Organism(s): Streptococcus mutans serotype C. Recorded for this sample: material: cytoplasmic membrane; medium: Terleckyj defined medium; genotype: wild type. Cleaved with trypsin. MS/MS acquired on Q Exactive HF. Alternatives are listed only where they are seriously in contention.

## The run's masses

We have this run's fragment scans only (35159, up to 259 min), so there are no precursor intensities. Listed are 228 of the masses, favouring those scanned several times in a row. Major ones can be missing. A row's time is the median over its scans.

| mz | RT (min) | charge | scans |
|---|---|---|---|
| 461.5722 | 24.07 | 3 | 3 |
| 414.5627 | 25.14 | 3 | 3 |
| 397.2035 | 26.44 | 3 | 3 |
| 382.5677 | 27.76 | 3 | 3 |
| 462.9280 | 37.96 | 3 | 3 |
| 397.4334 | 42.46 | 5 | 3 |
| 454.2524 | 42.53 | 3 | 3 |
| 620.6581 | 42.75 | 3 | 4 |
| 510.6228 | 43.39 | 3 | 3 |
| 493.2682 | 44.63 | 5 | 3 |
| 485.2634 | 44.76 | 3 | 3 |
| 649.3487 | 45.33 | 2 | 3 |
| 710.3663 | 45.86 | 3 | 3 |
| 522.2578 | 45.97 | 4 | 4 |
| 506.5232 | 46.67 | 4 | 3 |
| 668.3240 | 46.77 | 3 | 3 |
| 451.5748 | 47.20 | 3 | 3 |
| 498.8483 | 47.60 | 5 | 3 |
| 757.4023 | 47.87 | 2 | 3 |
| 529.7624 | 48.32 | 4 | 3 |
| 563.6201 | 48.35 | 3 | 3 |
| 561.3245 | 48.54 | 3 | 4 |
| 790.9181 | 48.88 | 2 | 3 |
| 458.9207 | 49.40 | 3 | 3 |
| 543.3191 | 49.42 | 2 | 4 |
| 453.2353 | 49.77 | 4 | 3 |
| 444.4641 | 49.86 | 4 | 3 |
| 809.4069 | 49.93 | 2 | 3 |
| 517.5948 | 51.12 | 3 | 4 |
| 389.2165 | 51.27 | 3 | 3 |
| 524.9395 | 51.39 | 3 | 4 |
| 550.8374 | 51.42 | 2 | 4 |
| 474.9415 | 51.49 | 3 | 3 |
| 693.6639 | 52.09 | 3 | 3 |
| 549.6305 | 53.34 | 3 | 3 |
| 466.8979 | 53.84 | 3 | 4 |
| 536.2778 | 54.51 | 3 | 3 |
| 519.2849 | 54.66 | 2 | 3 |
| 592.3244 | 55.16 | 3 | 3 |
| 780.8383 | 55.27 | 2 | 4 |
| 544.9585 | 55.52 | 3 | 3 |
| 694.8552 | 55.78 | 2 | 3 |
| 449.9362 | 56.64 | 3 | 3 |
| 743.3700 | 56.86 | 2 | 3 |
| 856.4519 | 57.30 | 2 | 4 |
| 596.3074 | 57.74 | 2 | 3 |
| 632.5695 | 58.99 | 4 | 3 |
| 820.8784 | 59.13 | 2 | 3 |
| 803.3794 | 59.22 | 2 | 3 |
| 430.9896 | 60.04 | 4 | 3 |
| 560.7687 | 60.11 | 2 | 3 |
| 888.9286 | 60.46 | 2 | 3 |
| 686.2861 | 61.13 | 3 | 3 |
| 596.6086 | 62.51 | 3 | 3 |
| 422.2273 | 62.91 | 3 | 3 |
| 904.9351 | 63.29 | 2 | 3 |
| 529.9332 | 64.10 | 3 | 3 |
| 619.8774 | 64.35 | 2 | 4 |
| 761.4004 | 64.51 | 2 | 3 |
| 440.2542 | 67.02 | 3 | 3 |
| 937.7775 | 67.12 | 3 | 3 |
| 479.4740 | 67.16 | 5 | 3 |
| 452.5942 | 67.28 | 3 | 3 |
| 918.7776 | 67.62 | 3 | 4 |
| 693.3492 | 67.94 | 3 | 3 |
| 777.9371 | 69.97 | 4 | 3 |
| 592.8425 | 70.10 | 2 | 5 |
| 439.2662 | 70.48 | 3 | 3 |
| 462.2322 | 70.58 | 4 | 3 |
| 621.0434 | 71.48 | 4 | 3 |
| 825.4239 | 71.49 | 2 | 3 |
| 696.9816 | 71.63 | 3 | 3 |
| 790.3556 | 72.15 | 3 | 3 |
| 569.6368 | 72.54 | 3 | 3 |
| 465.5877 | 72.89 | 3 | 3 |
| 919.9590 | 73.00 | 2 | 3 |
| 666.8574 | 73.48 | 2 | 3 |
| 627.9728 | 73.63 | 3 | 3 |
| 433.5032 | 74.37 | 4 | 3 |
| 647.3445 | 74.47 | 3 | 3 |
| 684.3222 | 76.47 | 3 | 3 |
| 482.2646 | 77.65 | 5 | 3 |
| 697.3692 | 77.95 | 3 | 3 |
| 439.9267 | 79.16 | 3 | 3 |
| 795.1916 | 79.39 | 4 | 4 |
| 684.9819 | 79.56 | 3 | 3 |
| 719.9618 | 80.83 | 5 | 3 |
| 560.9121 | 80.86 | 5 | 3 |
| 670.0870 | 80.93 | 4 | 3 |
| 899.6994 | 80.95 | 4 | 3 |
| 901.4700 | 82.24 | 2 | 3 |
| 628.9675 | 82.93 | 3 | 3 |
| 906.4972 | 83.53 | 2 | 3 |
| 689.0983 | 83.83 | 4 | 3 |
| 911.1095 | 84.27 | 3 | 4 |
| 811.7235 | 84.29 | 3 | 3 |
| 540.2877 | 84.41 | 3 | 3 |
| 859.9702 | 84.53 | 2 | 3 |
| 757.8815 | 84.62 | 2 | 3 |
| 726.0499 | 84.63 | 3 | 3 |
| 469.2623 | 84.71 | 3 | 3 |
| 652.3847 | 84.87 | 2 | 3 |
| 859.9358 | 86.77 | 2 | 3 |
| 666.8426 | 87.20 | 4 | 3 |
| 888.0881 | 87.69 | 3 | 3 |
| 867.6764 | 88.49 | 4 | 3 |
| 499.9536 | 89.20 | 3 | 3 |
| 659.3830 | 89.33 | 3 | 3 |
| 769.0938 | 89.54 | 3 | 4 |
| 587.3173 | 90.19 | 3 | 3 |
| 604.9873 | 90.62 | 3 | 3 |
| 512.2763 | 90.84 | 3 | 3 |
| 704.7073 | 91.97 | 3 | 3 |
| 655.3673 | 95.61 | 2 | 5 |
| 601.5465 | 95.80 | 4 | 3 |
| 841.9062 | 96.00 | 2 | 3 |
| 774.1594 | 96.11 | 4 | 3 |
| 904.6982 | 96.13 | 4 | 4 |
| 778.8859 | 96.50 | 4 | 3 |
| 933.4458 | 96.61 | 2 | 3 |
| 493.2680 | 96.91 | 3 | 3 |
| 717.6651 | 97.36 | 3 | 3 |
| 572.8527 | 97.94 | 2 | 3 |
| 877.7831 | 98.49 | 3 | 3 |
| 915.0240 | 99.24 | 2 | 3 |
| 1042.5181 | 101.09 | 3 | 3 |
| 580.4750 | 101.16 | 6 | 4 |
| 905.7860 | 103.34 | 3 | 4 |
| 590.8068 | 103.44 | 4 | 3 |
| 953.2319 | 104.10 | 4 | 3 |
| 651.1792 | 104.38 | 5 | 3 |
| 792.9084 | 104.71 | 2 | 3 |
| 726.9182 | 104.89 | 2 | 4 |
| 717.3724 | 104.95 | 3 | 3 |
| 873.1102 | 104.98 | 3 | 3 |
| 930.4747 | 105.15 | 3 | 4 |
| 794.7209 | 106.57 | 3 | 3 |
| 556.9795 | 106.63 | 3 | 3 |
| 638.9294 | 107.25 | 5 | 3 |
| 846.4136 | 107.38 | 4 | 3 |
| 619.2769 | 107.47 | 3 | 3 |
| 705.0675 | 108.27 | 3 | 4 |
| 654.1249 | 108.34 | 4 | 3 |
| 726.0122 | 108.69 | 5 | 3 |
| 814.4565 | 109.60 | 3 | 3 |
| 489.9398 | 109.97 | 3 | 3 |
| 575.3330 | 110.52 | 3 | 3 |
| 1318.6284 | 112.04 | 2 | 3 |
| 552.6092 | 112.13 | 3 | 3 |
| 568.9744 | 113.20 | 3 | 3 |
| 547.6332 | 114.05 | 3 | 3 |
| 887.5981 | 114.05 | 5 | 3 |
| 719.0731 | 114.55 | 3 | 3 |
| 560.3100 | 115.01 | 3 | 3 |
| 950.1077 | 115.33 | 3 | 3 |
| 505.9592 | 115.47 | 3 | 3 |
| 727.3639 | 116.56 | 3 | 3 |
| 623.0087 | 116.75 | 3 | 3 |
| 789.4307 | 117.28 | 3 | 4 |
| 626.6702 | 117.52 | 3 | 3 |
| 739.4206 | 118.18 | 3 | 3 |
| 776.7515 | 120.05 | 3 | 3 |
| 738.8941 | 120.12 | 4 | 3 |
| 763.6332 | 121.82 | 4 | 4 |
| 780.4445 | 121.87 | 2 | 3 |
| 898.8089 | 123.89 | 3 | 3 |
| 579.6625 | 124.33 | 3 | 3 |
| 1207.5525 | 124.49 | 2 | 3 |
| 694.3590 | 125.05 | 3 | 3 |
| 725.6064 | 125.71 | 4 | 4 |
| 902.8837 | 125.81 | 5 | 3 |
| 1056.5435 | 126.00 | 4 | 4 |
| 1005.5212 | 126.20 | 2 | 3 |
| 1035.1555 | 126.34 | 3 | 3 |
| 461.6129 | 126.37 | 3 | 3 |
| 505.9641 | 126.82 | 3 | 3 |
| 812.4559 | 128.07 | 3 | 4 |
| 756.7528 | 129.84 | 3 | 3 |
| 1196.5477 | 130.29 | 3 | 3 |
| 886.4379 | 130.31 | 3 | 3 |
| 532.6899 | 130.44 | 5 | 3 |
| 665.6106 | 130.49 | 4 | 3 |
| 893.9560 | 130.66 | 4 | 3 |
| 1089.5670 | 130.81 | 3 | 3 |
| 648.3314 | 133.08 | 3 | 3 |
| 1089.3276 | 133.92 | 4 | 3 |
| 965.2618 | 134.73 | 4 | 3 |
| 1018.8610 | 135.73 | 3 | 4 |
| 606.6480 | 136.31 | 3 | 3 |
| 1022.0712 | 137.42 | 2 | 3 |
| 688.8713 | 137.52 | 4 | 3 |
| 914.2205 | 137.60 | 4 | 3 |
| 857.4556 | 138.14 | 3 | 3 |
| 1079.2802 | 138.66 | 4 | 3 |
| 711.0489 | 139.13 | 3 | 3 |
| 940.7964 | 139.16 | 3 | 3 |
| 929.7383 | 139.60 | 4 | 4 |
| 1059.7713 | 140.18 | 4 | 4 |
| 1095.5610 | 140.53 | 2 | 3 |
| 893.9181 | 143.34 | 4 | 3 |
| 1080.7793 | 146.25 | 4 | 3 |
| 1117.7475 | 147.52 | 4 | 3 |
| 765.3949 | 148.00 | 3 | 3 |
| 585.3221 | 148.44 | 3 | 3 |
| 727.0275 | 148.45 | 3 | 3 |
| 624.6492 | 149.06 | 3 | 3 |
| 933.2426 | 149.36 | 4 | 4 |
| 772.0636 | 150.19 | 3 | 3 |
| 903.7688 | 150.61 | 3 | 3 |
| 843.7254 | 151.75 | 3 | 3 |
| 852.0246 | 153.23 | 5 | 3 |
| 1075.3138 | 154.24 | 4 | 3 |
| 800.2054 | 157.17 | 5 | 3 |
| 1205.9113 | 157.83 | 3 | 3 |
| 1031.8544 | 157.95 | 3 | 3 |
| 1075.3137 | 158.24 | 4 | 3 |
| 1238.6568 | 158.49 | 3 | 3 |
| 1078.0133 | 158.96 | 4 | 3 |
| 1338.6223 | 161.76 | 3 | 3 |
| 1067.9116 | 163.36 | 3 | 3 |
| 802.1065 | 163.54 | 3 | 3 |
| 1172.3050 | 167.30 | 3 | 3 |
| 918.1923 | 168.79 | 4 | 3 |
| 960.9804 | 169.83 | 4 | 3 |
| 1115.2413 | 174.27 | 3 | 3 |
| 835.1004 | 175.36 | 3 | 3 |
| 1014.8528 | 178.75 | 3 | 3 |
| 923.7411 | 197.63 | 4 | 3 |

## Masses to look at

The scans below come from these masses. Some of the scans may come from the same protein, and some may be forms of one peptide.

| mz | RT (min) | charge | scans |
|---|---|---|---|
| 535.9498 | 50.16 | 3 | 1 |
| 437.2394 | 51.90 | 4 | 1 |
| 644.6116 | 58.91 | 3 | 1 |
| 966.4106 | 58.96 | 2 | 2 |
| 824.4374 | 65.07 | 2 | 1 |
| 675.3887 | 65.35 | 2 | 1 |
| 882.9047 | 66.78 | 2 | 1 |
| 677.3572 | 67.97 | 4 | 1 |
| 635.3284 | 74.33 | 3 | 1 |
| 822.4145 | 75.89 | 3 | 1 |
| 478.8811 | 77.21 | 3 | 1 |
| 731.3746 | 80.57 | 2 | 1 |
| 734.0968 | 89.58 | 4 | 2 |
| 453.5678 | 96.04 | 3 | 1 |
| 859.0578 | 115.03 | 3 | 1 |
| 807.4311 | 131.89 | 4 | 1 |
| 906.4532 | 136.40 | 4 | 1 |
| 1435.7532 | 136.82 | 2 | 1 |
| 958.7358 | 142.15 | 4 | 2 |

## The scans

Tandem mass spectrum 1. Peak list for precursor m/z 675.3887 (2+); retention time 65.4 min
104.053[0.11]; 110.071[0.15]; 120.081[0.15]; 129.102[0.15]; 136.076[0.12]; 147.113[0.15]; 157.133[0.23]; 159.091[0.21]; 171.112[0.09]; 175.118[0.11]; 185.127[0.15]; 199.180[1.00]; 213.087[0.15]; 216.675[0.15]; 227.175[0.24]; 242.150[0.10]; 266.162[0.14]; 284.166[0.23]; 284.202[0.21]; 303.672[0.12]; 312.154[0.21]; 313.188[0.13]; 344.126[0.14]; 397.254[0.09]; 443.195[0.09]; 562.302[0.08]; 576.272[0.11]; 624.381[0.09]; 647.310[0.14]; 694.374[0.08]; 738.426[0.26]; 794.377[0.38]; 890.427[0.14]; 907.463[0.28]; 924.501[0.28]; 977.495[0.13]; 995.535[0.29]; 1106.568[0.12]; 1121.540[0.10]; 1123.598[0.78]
Peaks accounted for: 147.113 = y1 +K | 397.254 = y3 +LH | 624.381 = y5 +NL | 738.426 = y6 +N | 924.501 = y7 +W | 995.535 = y8 +A | 1123.598 = y10 +GA | 562.302 = y10^2+ | 227.175 = b2 +II | 129.102 = y1-H2O | 266.162 = y2-H2O | 1106.568 = y10-NH3 | 199.180 = a2 | 171.112 = internal-IG | 242.150 = internal-IGA | 313.188 = internal-IGAA | 110.071 = imm. H | 159.091 = imm. W
Ranked matches:
* IIGAAWNNLLHK (0.99)
From: Penicillin-binding protein PBP1A (pbp1a, A0AAX1K0V0)

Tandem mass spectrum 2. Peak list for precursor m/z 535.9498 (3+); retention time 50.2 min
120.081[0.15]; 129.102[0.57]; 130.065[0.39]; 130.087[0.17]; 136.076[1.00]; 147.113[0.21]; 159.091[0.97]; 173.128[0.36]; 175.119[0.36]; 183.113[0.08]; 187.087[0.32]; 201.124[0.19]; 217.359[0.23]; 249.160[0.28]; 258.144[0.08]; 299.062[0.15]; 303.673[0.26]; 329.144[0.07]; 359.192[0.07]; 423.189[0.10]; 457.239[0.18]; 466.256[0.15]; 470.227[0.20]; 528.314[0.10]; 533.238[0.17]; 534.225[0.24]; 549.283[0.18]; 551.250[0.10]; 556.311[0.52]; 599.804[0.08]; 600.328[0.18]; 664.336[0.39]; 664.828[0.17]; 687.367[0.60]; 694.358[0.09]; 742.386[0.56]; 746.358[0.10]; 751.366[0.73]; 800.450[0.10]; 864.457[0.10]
Peaks accounted for: 147.113 = y1 +K | 423.189 = y3 +M[Oxidation]E | 551.250 = y4 +Q | 664.336 = y5 +L | 751.366 = y6 +S | 864.457 = y7 +L | 457.239 = b4 | 556.311 = b5 +V | 742.386 = b6 +W | 129.102 = y1-H2O | 130.087 = y1-NH3 | 258.144 = y2-H2O | 359.192 = y3-CH4SO | 533.238 = y4-H2O | 534.225 = y4-NH3 | 687.367 = y6-CH4SO | 800.450 = y7-CH4SO | 183.113 = b2-NH3 | 528.314 = a5 | 173.128 = internal-LS-CO | 201.124 = internal-LS | 329.144 = internal-AQE | 159.091 = imm. W
Ranked matches:
* KAQEVWLSLQM[Oxidation]EK (0.99)
From: Penicillin-binding protein PBP1A (pbp1a, A0AAX1K0V0)

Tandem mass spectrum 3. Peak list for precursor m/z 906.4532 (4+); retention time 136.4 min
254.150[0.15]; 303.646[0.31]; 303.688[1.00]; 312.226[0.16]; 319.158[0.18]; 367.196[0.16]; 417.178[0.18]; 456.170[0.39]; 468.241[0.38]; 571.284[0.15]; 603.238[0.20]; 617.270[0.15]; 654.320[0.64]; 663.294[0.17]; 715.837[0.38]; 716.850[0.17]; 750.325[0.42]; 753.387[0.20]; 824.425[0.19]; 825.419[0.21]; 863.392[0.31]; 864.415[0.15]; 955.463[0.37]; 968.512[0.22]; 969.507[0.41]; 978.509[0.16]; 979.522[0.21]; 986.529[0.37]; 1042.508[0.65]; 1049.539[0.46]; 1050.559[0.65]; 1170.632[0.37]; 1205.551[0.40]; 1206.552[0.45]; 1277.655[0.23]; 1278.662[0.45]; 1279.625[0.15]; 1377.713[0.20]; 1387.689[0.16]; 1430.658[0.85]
Peaks accounted for: 367.196 = y3 +GYK | 468.241 = y4 +T | 654.320 = y5 +W | 753.387 = y6 +V | 824.425 = y7 +A | 955.463 = y8 +M | 1042.508 = y9 +S | 1205.551 = y10 +Y | 1430.658 = y12 +PQ | 715.837 = y12^2+ | 986.529 = b10 | 1170.632 = b12 +IA | 968.512 = b10-H2O | 969.507 = b10-NH3 | 456.170 = internal-PDEN | 603.238 = internal-PDENF | 1206.552 = y10 isotope
Ranked matches:
* LGINPYGLGTIAPDENFVGYTPQYSMAVWTGYK (0.90)
From: Penicillin-binding protein PBP1A (pbp1a, A0AAX1K0V0)

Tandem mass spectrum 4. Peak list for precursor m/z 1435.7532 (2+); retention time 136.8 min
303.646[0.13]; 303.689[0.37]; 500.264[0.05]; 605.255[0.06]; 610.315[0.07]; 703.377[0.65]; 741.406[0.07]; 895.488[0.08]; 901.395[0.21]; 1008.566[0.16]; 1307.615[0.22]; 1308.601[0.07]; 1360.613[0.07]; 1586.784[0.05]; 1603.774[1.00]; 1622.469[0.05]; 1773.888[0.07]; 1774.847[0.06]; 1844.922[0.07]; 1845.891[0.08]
Peaks accounted for: 703.377 = y6 | 1307.615 = y11 | 1603.774 = y14 +PQA | 1773.888 = y16 +GI | 1844.922 = y17 +A | 500.264 = b5 | 741.406 = b7 +QL | 610.315 = b6-H2O | 895.488 = b9-H2O | 1008.566 = b10-H2O | 605.255 = internal-PTQYD
Ranked matches:
* DLSIAQLATLAGIPQAPTQYDPYAQPK (0.90)
From: Penicillin-binding protein PBP1A (pbp1a, A0AAX1K0V0)

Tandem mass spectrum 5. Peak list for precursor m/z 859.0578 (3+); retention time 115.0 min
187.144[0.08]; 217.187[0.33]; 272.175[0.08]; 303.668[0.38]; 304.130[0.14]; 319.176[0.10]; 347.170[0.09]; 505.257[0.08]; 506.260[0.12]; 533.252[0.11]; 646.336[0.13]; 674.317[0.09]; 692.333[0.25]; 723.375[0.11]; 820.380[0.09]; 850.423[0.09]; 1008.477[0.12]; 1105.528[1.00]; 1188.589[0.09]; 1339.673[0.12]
Peaks accounted for: 506.260 = y5 | 692.333 = y6 +W | 820.380 = y7 +Q | 1008.477 = y9 +ST | 1105.528 = y10 +P | 347.170 = b4 | 533.252 = b5 +W | 646.336 = b6 +I | 850.423 = b8 +FG | 674.317 = y6-H2O | 319.176 = a4 | 505.257 = a5
Ranked matches:
* AAGFWIFGTDMN[Deamidated]GTPSTQWNTSGK (0.80)
* AAGFWIFGTDMNGTPSTQWNTSGK at M+1 (0.05)
The 1 Da shift has two readings: isotope or deamidation.
From: tRNA/rRNA methyltransferase (SMU_164, Q8DWA3)

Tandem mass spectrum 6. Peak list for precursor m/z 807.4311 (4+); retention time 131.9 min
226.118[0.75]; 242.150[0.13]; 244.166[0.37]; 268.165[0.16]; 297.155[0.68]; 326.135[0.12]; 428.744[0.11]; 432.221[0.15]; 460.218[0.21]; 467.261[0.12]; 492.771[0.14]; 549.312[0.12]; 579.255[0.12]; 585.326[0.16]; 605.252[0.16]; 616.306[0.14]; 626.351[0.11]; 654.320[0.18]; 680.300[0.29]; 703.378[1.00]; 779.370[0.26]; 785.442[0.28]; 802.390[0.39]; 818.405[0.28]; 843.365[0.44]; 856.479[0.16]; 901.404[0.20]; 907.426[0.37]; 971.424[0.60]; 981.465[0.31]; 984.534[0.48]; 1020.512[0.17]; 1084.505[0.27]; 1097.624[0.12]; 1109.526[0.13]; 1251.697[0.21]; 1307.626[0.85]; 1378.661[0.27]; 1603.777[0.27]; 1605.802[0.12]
Against scan 4, the neutral mass is about 356.20 Da heavier. The peaks in common include scan 4's y6, y11 and y14. Shifted by that mass: scan 4's b5 to 856.479 (b8 here), b7 to 1097.624 (b10 here).
Peaks accounted for: 244.166 = y2 +PK | 703.378 = y6 | 818.405 = y7 +D | 981.465 = y8 +Y | 1109.526 = y9 +Q | 1307.626 = y11 +PT | 654.320 = y11^2+ | 1378.661 = y12 +A | 1603.777 = y14 +PQ | 802.390 = y14^2+ | 585.326 = b5 | 785.442 = b7 +SI | 856.479 = b8 +A | 428.744 = b8^2+ | 984.534 = b9 +Q | 492.771 = b9^2+ | 1097.624 = b10 +L | 549.312 = b10^2+ | 1251.697 = b12-H2O | 626.351 = b12-H2O^2+ | 226.118 = internal-PQ | 242.150 = internal-QL | 268.165 = internal-GIP | 297.155 = internal-PQA | 460.218 = internal-PYAQ | 605.252 = internal-PTQYD
Ranked matches:
* DLKDLSIAQLATLAGIPQAPTQYDPYAQPK (0.90)
From: Penicillin-binding protein PBP1A (pbp1a, A0AAX1K0V0)
Looks chimeric with: EVDFFSIGTNDLIQYTM[Oxidation]AADR, charge 3, m/z 808.05; its peaks: 432.221 = y4 | 579.255 = y5 | 680.300 = y6 | 843.365 = y7 | 971.424 = y8 | 1084.505 = y9

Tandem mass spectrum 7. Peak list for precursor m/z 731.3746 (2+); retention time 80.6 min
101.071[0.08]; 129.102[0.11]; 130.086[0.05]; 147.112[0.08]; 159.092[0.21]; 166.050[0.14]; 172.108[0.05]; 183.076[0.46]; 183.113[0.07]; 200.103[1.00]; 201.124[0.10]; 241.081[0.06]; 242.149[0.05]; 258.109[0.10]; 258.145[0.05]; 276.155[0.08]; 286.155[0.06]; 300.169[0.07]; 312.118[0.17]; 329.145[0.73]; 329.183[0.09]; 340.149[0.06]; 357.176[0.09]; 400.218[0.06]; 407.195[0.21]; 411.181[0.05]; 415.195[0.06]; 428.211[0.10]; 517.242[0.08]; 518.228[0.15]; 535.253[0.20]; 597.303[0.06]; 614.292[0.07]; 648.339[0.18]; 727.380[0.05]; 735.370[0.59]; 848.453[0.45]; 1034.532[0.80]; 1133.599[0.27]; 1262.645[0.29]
Peaks accounted for: 147.112 = y1 +K | 276.155 = y2 +E | 407.195 = y3 +M | 535.253 = y4 +Q | 648.339 = y5 +L | 735.370 = y6 +S | 848.453 = y7 +L | 1034.532 = y8 +W | 1133.599 = y9 +V | 1262.645 = y10 +E | 200.103 = b2 +AQ | 329.145 = b3 +E | 428.211 = b4 +V | 614.292 = b5 +W | 727.380 = b6 +L | 129.102 = y1-H2O | 130.086 = y1-NH3 | 258.145 = y2-H2O | 517.242 = y4-H2O | 518.228 = y4-NH3 | 183.076 = b2-NH3 | 312.118 = b3-NH3 | 172.108 = a2 | 400.218 = a4 | 183.113 = internal-LS-H2O | 201.124 = internal-LS | 242.149 = internal-LQ | 258.109 = internal-QE | 286.155 = internal-VW | 300.169 = internal-WL | 329.183 = internal-SLQ | 357.176 = internal-QEV | 415.195 = internal-EVW | 101.071 = imm. Q | 159.092 = imm. W
Ranked matches:
* AQEVWLSLQMEK (0.99)
From: Penicillin-binding protein PBP1A (pbp1a, A0AAX1K0V0)

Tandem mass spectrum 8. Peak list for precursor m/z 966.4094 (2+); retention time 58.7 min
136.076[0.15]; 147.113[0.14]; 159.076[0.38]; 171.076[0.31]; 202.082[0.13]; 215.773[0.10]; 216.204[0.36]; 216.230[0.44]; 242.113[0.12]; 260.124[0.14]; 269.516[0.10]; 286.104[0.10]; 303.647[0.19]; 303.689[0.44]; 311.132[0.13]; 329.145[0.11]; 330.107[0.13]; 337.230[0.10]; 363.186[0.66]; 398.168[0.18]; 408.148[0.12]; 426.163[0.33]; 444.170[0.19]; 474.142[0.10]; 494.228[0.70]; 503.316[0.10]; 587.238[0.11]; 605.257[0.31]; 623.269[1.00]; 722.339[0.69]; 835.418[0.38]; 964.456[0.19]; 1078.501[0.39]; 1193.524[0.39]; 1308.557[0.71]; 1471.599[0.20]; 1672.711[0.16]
Peaks accounted for: 147.113 = y1 +K | 363.186 = y3 +SE | 494.228 = y4 +M | 623.269 = y5 +E | 722.339 = y6 +V | 835.418 = y7 +L | 964.456 = y8 +E | 1078.501 = y9 +N | 1193.524 = y10 +D | 1308.557 = y11 +D | 1672.711 = y14 +SNY | 159.076 = b2 +TG | 260.124 = b3 +T | 605.257 = y5-H2O | 242.113 = b3-H2O | 329.145 = b4-H2O | 444.170 = b5-NH3 | 202.082 = internal-SN | 474.142 = internal-DDNE | 136.076 = imm. Y
Ranked matches:
* TGTSNYDDNELVEMSEK (0.99)
From: Penicillin-binding protein PBP1A (pbp1a, A0AAX1K0V0)

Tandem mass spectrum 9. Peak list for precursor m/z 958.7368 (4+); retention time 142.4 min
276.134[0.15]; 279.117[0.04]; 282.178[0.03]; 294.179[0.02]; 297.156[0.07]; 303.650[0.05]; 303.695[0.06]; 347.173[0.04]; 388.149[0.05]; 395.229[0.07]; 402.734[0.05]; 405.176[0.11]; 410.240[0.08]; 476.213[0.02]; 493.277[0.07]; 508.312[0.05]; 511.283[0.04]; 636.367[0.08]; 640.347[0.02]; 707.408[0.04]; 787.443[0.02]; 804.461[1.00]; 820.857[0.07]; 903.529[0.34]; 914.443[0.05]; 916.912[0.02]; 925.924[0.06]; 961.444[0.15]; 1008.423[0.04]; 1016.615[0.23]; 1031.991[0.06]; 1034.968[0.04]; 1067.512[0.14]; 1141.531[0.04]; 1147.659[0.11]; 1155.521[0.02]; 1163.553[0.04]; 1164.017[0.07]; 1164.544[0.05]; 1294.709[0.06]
Peaks accounted for: no assignments
Ranked matches: unassigned

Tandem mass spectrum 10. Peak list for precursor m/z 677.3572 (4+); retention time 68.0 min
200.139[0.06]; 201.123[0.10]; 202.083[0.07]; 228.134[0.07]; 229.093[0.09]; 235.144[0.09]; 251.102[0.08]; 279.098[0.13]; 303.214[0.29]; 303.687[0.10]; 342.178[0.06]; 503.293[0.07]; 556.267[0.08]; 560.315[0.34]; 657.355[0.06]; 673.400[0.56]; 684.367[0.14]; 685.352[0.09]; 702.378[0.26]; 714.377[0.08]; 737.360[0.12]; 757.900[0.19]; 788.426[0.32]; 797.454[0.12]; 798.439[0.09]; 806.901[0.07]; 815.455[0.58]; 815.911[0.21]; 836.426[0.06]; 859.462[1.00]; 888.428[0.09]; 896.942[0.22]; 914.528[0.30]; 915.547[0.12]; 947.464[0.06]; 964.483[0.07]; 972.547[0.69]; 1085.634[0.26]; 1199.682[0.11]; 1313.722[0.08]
Peaks accounted for: 303.214 = y2 +KR | 503.293 = y4 +AE | 560.315 = y5 +G | 673.400 = y6 +L | 788.426 = y7 +D | 859.462 = y8 +A | 972.547 = y9 +I | 1085.634 = y10 +L | 1199.682 = y11 +N | 1313.722 = y12 +N | 657.355 = y12^2+ | 714.377 = y13^2+ +N | 757.900 = y14^2+ +S | 896.942 = y16^2+ +YD | 702.378 = b7 | 815.455 = b8 +L | 914.528 = b9 +V | 806.901 = y15-NH3^2+ | 888.428 = y16-NH3^2+ | 684.367 = b7-H2O | 685.352 = b7-NH3 | 797.454 = b8-H2O | 798.439 = b8-NH3 | 200.139 = internal-KA | 201.123 = internal-SL | 202.083 = internal-NS | 228.134 = internal-NL | 229.093 = internal-NN | 251.102 = internal-YD-CO | 279.098 = internal-YD | 342.178 = internal-NNL
Ranked matches:
* LKATNSSLVYDSNNNLIADLGAEKR (0.99)
From: Penicillin-binding protein PBP1A (pbp1a, A0AAX1K0V0)

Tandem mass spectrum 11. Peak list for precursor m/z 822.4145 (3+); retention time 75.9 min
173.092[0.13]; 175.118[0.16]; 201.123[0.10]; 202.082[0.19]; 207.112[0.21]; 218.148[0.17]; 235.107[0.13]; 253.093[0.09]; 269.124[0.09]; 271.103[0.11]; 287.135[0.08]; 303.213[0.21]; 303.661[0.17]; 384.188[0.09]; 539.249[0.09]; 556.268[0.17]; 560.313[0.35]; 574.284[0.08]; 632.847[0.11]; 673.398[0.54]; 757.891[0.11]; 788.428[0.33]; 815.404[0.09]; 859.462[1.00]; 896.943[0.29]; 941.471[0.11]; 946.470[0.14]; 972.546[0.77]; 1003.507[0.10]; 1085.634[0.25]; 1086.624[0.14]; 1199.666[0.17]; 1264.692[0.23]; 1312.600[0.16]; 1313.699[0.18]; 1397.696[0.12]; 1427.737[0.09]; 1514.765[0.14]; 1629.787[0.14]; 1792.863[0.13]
Relative to scan 10, the neutral mass is about 241.18 Da lighter. Shared peaks include that scan's y7, y8, y9, y10, y11, y12, y14^2+ and y16^2+. Shifted by that mass: that scan's b8 to 574.284 (b6 here).
Peaks accounted for: 175.118 = y1 +R | 303.213 = y2 +K | 560.313 = y5 +GAE | 673.398 = y6 +L | 788.428 = y7 +D | 859.462 = y8 +A | 972.546 = y9 +I | 1085.634 = y10 +L | 1199.666 = y11 +N | 1313.699 = y12 +N | 1427.737 = y13 +N | 1514.765 = y14 +S | 757.891 = y14^2+ | 1629.787 = y15 +D | 815.404 = y15^2+ | 896.943 = y16^2+ +Y | 946.470 = y17^2+ +V | 173.092 = b2 +AT | 287.135 = b3 +N | 574.284 = b6 +SSL | 1792.863 = b17 | 269.124 = b3-H2O | 556.268 = b6-H2O | 201.123 = internal-SL | 202.082 = internal-NS
Ranked matches:
* ATNSSLVYDSNNNLIADLGAEKR (0.99)
From: Penicillin-binding protein PBP1A (pbp1a, A0AAX1K0V0)

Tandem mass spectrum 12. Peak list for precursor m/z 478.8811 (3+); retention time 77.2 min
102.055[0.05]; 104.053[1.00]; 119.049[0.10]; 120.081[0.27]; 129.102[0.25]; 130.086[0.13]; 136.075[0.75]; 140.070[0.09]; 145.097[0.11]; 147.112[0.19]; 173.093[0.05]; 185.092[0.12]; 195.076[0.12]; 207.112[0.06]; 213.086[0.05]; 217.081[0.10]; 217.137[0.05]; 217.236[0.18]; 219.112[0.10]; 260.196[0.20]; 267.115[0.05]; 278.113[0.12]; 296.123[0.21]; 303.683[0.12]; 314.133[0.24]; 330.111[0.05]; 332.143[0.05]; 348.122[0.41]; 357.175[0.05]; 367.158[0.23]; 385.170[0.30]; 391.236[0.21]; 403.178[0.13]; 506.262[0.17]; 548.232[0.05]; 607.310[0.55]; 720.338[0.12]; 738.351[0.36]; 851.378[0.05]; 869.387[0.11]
Peaks accounted for: 147.112 = y1 +K | 260.196 = y2 +L | 391.236 = y3 +M | 506.262 = y4 +D | 607.310 = y5 +T | 738.351 = y6 +M | 869.387 = y7 +M | 332.143 = b3 +ETT | 403.178 = b4 +A | 129.102 = y1-H2O | 130.086 = y1-NH3 | 720.338 = y6-H2O | 851.378 = y7-H2O | 213.086 = b2-H2O | 314.133 = b3-H2O | 385.170 = b4-H2O | 548.232 = b5-H2O | 102.055 = a1 | 145.097 = internal-TA-CO | 173.093 = internal-TA | 217.081 = internal-TD | 330.111 = internal-MTD-H2O | 348.122 = internal-MTD | 104.053 = imm. M | 136.075 = imm. Y
Ranked matches:
* ETTAYMMTDMLK (0.99)
From: Penicillin-binding protein PBP1A (pbp1a, A0AAX1K0V0)

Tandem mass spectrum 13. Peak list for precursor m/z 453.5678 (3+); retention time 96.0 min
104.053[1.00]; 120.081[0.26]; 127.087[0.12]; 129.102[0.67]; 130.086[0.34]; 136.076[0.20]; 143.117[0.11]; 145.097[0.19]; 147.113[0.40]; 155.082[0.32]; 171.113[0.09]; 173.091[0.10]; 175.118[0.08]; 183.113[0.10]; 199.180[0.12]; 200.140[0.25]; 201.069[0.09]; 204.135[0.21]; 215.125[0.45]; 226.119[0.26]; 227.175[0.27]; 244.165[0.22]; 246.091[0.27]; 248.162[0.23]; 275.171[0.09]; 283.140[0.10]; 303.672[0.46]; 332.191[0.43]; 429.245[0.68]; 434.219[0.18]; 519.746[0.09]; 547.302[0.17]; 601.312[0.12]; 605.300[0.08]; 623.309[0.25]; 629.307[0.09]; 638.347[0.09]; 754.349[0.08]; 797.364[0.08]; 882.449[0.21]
Peaks accounted for: no assignments
Ranked matches: no peptide assigned

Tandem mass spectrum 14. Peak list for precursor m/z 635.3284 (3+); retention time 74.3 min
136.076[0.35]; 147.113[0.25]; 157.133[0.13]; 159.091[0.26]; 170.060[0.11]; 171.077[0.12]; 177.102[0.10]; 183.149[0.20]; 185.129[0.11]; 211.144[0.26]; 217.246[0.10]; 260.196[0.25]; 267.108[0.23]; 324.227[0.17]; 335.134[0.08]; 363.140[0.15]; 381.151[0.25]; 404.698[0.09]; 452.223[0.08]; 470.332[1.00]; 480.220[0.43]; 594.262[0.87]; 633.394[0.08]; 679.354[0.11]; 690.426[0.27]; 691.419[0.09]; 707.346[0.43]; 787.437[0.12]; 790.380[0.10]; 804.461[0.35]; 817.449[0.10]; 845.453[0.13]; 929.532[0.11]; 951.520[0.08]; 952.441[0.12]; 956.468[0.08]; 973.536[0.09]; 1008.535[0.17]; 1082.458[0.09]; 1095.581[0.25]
Peaks accounted for: no assignments
Ranked matches: not identified

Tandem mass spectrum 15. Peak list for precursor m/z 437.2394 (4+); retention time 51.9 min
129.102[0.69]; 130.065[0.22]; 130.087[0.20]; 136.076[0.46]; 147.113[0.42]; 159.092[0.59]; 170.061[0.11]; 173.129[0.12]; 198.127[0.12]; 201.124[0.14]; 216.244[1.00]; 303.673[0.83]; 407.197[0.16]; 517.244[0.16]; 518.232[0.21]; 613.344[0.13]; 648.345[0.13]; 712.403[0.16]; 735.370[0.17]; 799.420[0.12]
Compared with scan 7, the neutral mass is about 284.19 Da heavier. The peaks in common include scan 7's y1, y3, y5 and y6. Moved by the same mass: that scan's b3 to 613.344 (b5 here), b4 to 712.403 (b6 here).
Peaks accounted for: 147.113 = y1 +K | 407.197 = y3 +ME | 648.345 = y5 +LQ | 735.370 = y6 +S | 613.344 = b5 | 712.403 = b6 +V | 129.102 = y1-H2O | 130.087 = y1-NH3 | 517.244 = y4-H2O | 518.232 = y4-NH3 | 159.092 = imm. W
Ranked matches:
* RKAQEVWLSLQMEK (0.90)
From: Penicillin-binding protein PBP1A (pbp1a, A0AAX1K0V0)

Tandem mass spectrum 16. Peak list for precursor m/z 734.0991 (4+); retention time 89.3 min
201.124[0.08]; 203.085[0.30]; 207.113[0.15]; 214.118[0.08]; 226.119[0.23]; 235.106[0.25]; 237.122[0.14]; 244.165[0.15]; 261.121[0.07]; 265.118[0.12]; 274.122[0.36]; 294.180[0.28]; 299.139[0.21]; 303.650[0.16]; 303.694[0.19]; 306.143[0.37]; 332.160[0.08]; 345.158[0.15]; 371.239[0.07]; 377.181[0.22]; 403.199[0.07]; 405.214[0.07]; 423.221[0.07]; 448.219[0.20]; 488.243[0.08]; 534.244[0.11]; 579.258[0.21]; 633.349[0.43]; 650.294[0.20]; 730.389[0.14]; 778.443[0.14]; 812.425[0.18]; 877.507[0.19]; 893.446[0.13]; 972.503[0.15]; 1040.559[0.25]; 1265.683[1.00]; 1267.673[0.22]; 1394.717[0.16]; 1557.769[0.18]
Peaks accounted for: 294.180 = y2 +FK | 423.221 = y3 +E | 778.443 = y6 +NKI | 877.507 = y7 +V | 1040.559 = y8 +Y | 1265.683 = y10 +PQ | 633.349 = y10^2+ | 1394.717 = y11 +E | 1557.769 = y12 +Y | 203.085 = b2 +MA | 274.122 = b3 +A | 345.158 = b4 +A | 579.258 = b6 +YA | 650.294 = b7 +A | 405.214 = y3-H2O | 207.113 = internal-AY-CO | 214.118 = internal-VN | 226.119 = internal-PQ | 235.106 = internal-AY | 237.122 = internal-TY-CO | 265.118 = internal-TY | 306.143 = internal-AAY | 377.181 = internal-YVN | 730.389 = internal-PQYVNK
Ranked matches:
* MAAAYAAFSNGGTYYEPQYVNKIEFK (0.99)
From: Penicillin-binding protein PBP1A (pbp1a, A0AAX1K0V0)

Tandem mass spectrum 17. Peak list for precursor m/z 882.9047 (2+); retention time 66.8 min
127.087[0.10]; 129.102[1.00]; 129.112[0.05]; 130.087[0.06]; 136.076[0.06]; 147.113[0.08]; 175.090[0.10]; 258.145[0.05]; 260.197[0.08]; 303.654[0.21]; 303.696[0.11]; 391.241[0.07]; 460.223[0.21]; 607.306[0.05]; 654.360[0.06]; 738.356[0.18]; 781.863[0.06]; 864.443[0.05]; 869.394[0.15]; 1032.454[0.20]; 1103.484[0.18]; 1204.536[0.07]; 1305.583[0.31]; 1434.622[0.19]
Compared with scan 12, the neutral mass is about 330.17 Da heavier. The peaks in common include scan 12's y1, y2, y3, y5, y6 and y7.
Peaks accounted for: 147.113 = y1 +K | 260.197 = y2 +L | 391.241 = y3 +M | 607.306 = y5 +TD | 738.356 = y6 +M | 869.394 = y7 +M | 1032.454 = y8 +Y | 1103.484 = y9 +A | 1204.536 = y10 +T | 1305.583 = y11 +T | 1434.622 = y12 +E | 781.863 = y13^2+ +K | 460.223 = b4 | 129.102 = y1-H2O | 130.087 = y1-NH3 | 175.090 = a2 | 258.145 = internal-KE | 136.076 = imm. Y
Ranked matches:
* AMKETTAYMMTDMLK (0.99)
From: Penicillin-binding protein PBP1A (pbp1a, A0AAX1K0V0)

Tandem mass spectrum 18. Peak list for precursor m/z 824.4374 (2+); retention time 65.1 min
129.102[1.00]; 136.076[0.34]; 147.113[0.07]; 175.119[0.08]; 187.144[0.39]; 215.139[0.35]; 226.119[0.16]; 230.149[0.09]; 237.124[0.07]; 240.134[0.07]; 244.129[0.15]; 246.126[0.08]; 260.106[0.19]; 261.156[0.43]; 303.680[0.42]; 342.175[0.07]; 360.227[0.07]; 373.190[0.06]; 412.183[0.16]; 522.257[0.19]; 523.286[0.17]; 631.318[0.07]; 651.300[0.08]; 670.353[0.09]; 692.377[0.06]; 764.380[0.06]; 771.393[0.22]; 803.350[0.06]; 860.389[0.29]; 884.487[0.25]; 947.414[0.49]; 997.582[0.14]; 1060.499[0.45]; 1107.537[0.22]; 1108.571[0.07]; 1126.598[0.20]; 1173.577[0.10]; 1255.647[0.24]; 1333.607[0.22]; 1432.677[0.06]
Peaks accounted for: 147.113 = y1 +K | 261.156 = y2 +N | 360.227 = y3 +V | 523.286 = y4 +Y | 670.353 = y5 +F | 771.393 = y6 +T | 884.487 = y7 +L | 997.582 = y8 +I | 1126.598 = y9 +E | 1255.647 = y10 +E | 692.377 = y11^2+ +K | 522.257 = b4 | 651.300 = b5 +E | 764.380 = b6 +I | 129.102 = y1-H2O | 244.129 = y2-NH3 | 1108.571 = b9-NH3 | 237.124 = a2 | 412.183 = internal-TFY | 136.076 = imm. Y
Ranked matches:
* YTKEEILTFYVNK (0.99)
From: Penicillin-binding protein PBP1A (pbp1a, A0AAX1K0V0)

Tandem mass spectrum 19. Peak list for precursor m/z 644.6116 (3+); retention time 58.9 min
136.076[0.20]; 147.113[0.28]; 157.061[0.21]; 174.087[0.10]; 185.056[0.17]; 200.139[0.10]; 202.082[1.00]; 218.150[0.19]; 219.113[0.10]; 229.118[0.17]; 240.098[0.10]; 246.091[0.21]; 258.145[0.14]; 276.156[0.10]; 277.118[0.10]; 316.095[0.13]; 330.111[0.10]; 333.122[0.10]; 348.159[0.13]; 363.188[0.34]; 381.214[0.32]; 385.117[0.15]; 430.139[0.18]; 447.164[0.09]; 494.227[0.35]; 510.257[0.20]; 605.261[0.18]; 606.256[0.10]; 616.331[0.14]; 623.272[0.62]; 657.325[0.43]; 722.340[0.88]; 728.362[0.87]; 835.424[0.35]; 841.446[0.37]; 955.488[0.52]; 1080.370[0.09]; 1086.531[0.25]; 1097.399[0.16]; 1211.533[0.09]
Same neutral mass as scan 8, at another charge and at about the same time. The peaks in common include that scan's y1, y3, y4, y5, y6 and y7.
Peaks accounted for: 147.113 = y1 +K | 276.156 = y2 +E | 363.188 = y3 +S | 494.227 = y4 +M | 623.272 = y5 +E | 722.340 = y6 +V | 835.424 = y7 +L | 1097.399 = b10 | 258.145 = y2-H2O | 605.261 = y5-H2O | 606.256 = b6-H2O | 1080.370 = b10-NH3 | 136.076 = imm. Y
Ranked matches:
* TGTSNYDDNELVEMSEK (0.90)
From: Penicillin-binding protein PBP1A (pbp1a, A0AAX1K0V0)
Looks chimeric with: SNMNIAFEYAK, charge 2, m/z 644.31; its peaks: 202.082 = b2 | 218.150 = y2 | 333.122 = b3 | 381.214 = y3 | 447.164 = b4 | 510.257 = y4 | 657.325 = y5 | 728.362 = y6 | 841.446 = y7 | 955.488 = y8 | 1086.531 = y9

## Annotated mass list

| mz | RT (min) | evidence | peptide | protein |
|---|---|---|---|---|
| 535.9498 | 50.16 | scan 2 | KAQEVWLSLQM[Oxidation]EK | pbp1a |
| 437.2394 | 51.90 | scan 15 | RKAQEVWLSLQMEK | pbp1a |
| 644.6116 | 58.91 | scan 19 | TGTSNYDDNELVEMSEK | pbp1a |
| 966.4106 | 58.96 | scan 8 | TGTSNYDDNELVEMSEK | pbp1a |
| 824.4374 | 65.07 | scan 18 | YTKEEILTFYVNK | pbp1a |
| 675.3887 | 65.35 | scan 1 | IIGAAWNNLLHK | pbp1a |
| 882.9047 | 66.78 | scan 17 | AMKETTAYMMTDMLK | pbp1a |
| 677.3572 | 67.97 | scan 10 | LKATNSSLVYDSNNNLIADLGAEKR | pbp1a |
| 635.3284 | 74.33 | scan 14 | unlabelled | - |
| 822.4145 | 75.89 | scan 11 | ATNSSLVYDSNNNLIADLGAEKR | pbp1a |
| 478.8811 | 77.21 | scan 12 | ETTAYMMTDMLK | pbp1a |
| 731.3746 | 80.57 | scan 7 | AQEVWLSLQMEK | pbp1a |
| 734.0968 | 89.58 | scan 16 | MAAAYAAFSNGGTYYEPQYVNKIEFK | pbp1a |
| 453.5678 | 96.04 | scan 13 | unlabelled | - |
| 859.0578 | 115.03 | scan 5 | AAGFWIFGTDMN[Deamidated]GTPSTQWNTSGK (uncertain) | tRNA/rRNA methyltransferase (Q8DWA3) |
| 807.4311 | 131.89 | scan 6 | DLKDLSIAQLATLAGIPQAPTQYDPYAQPK | pbp1a |
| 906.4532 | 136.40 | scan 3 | LGINPYGLGTIAPDENFVGYTPQYSMAVWTGYK | pbp1a |
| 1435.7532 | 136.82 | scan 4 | DLSIAQLATLAGIPQAPTQYDPYAQPK | pbp1a |
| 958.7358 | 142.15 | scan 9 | unlabelled | - |

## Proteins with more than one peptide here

- Scans 1, 2, 3, 4, 6, 7, 8, 10, 11, 12, 15, 16, 17, 18 and 19: 14 peptides of Penicillin-binding protein PBP1A (pbp1a, A0AAX1K0V0). These scans cover residues 77-101, 136-147, 176-189, 191-203, 224-253, 513-538, 552-566 and 588-637 of its 743 residues.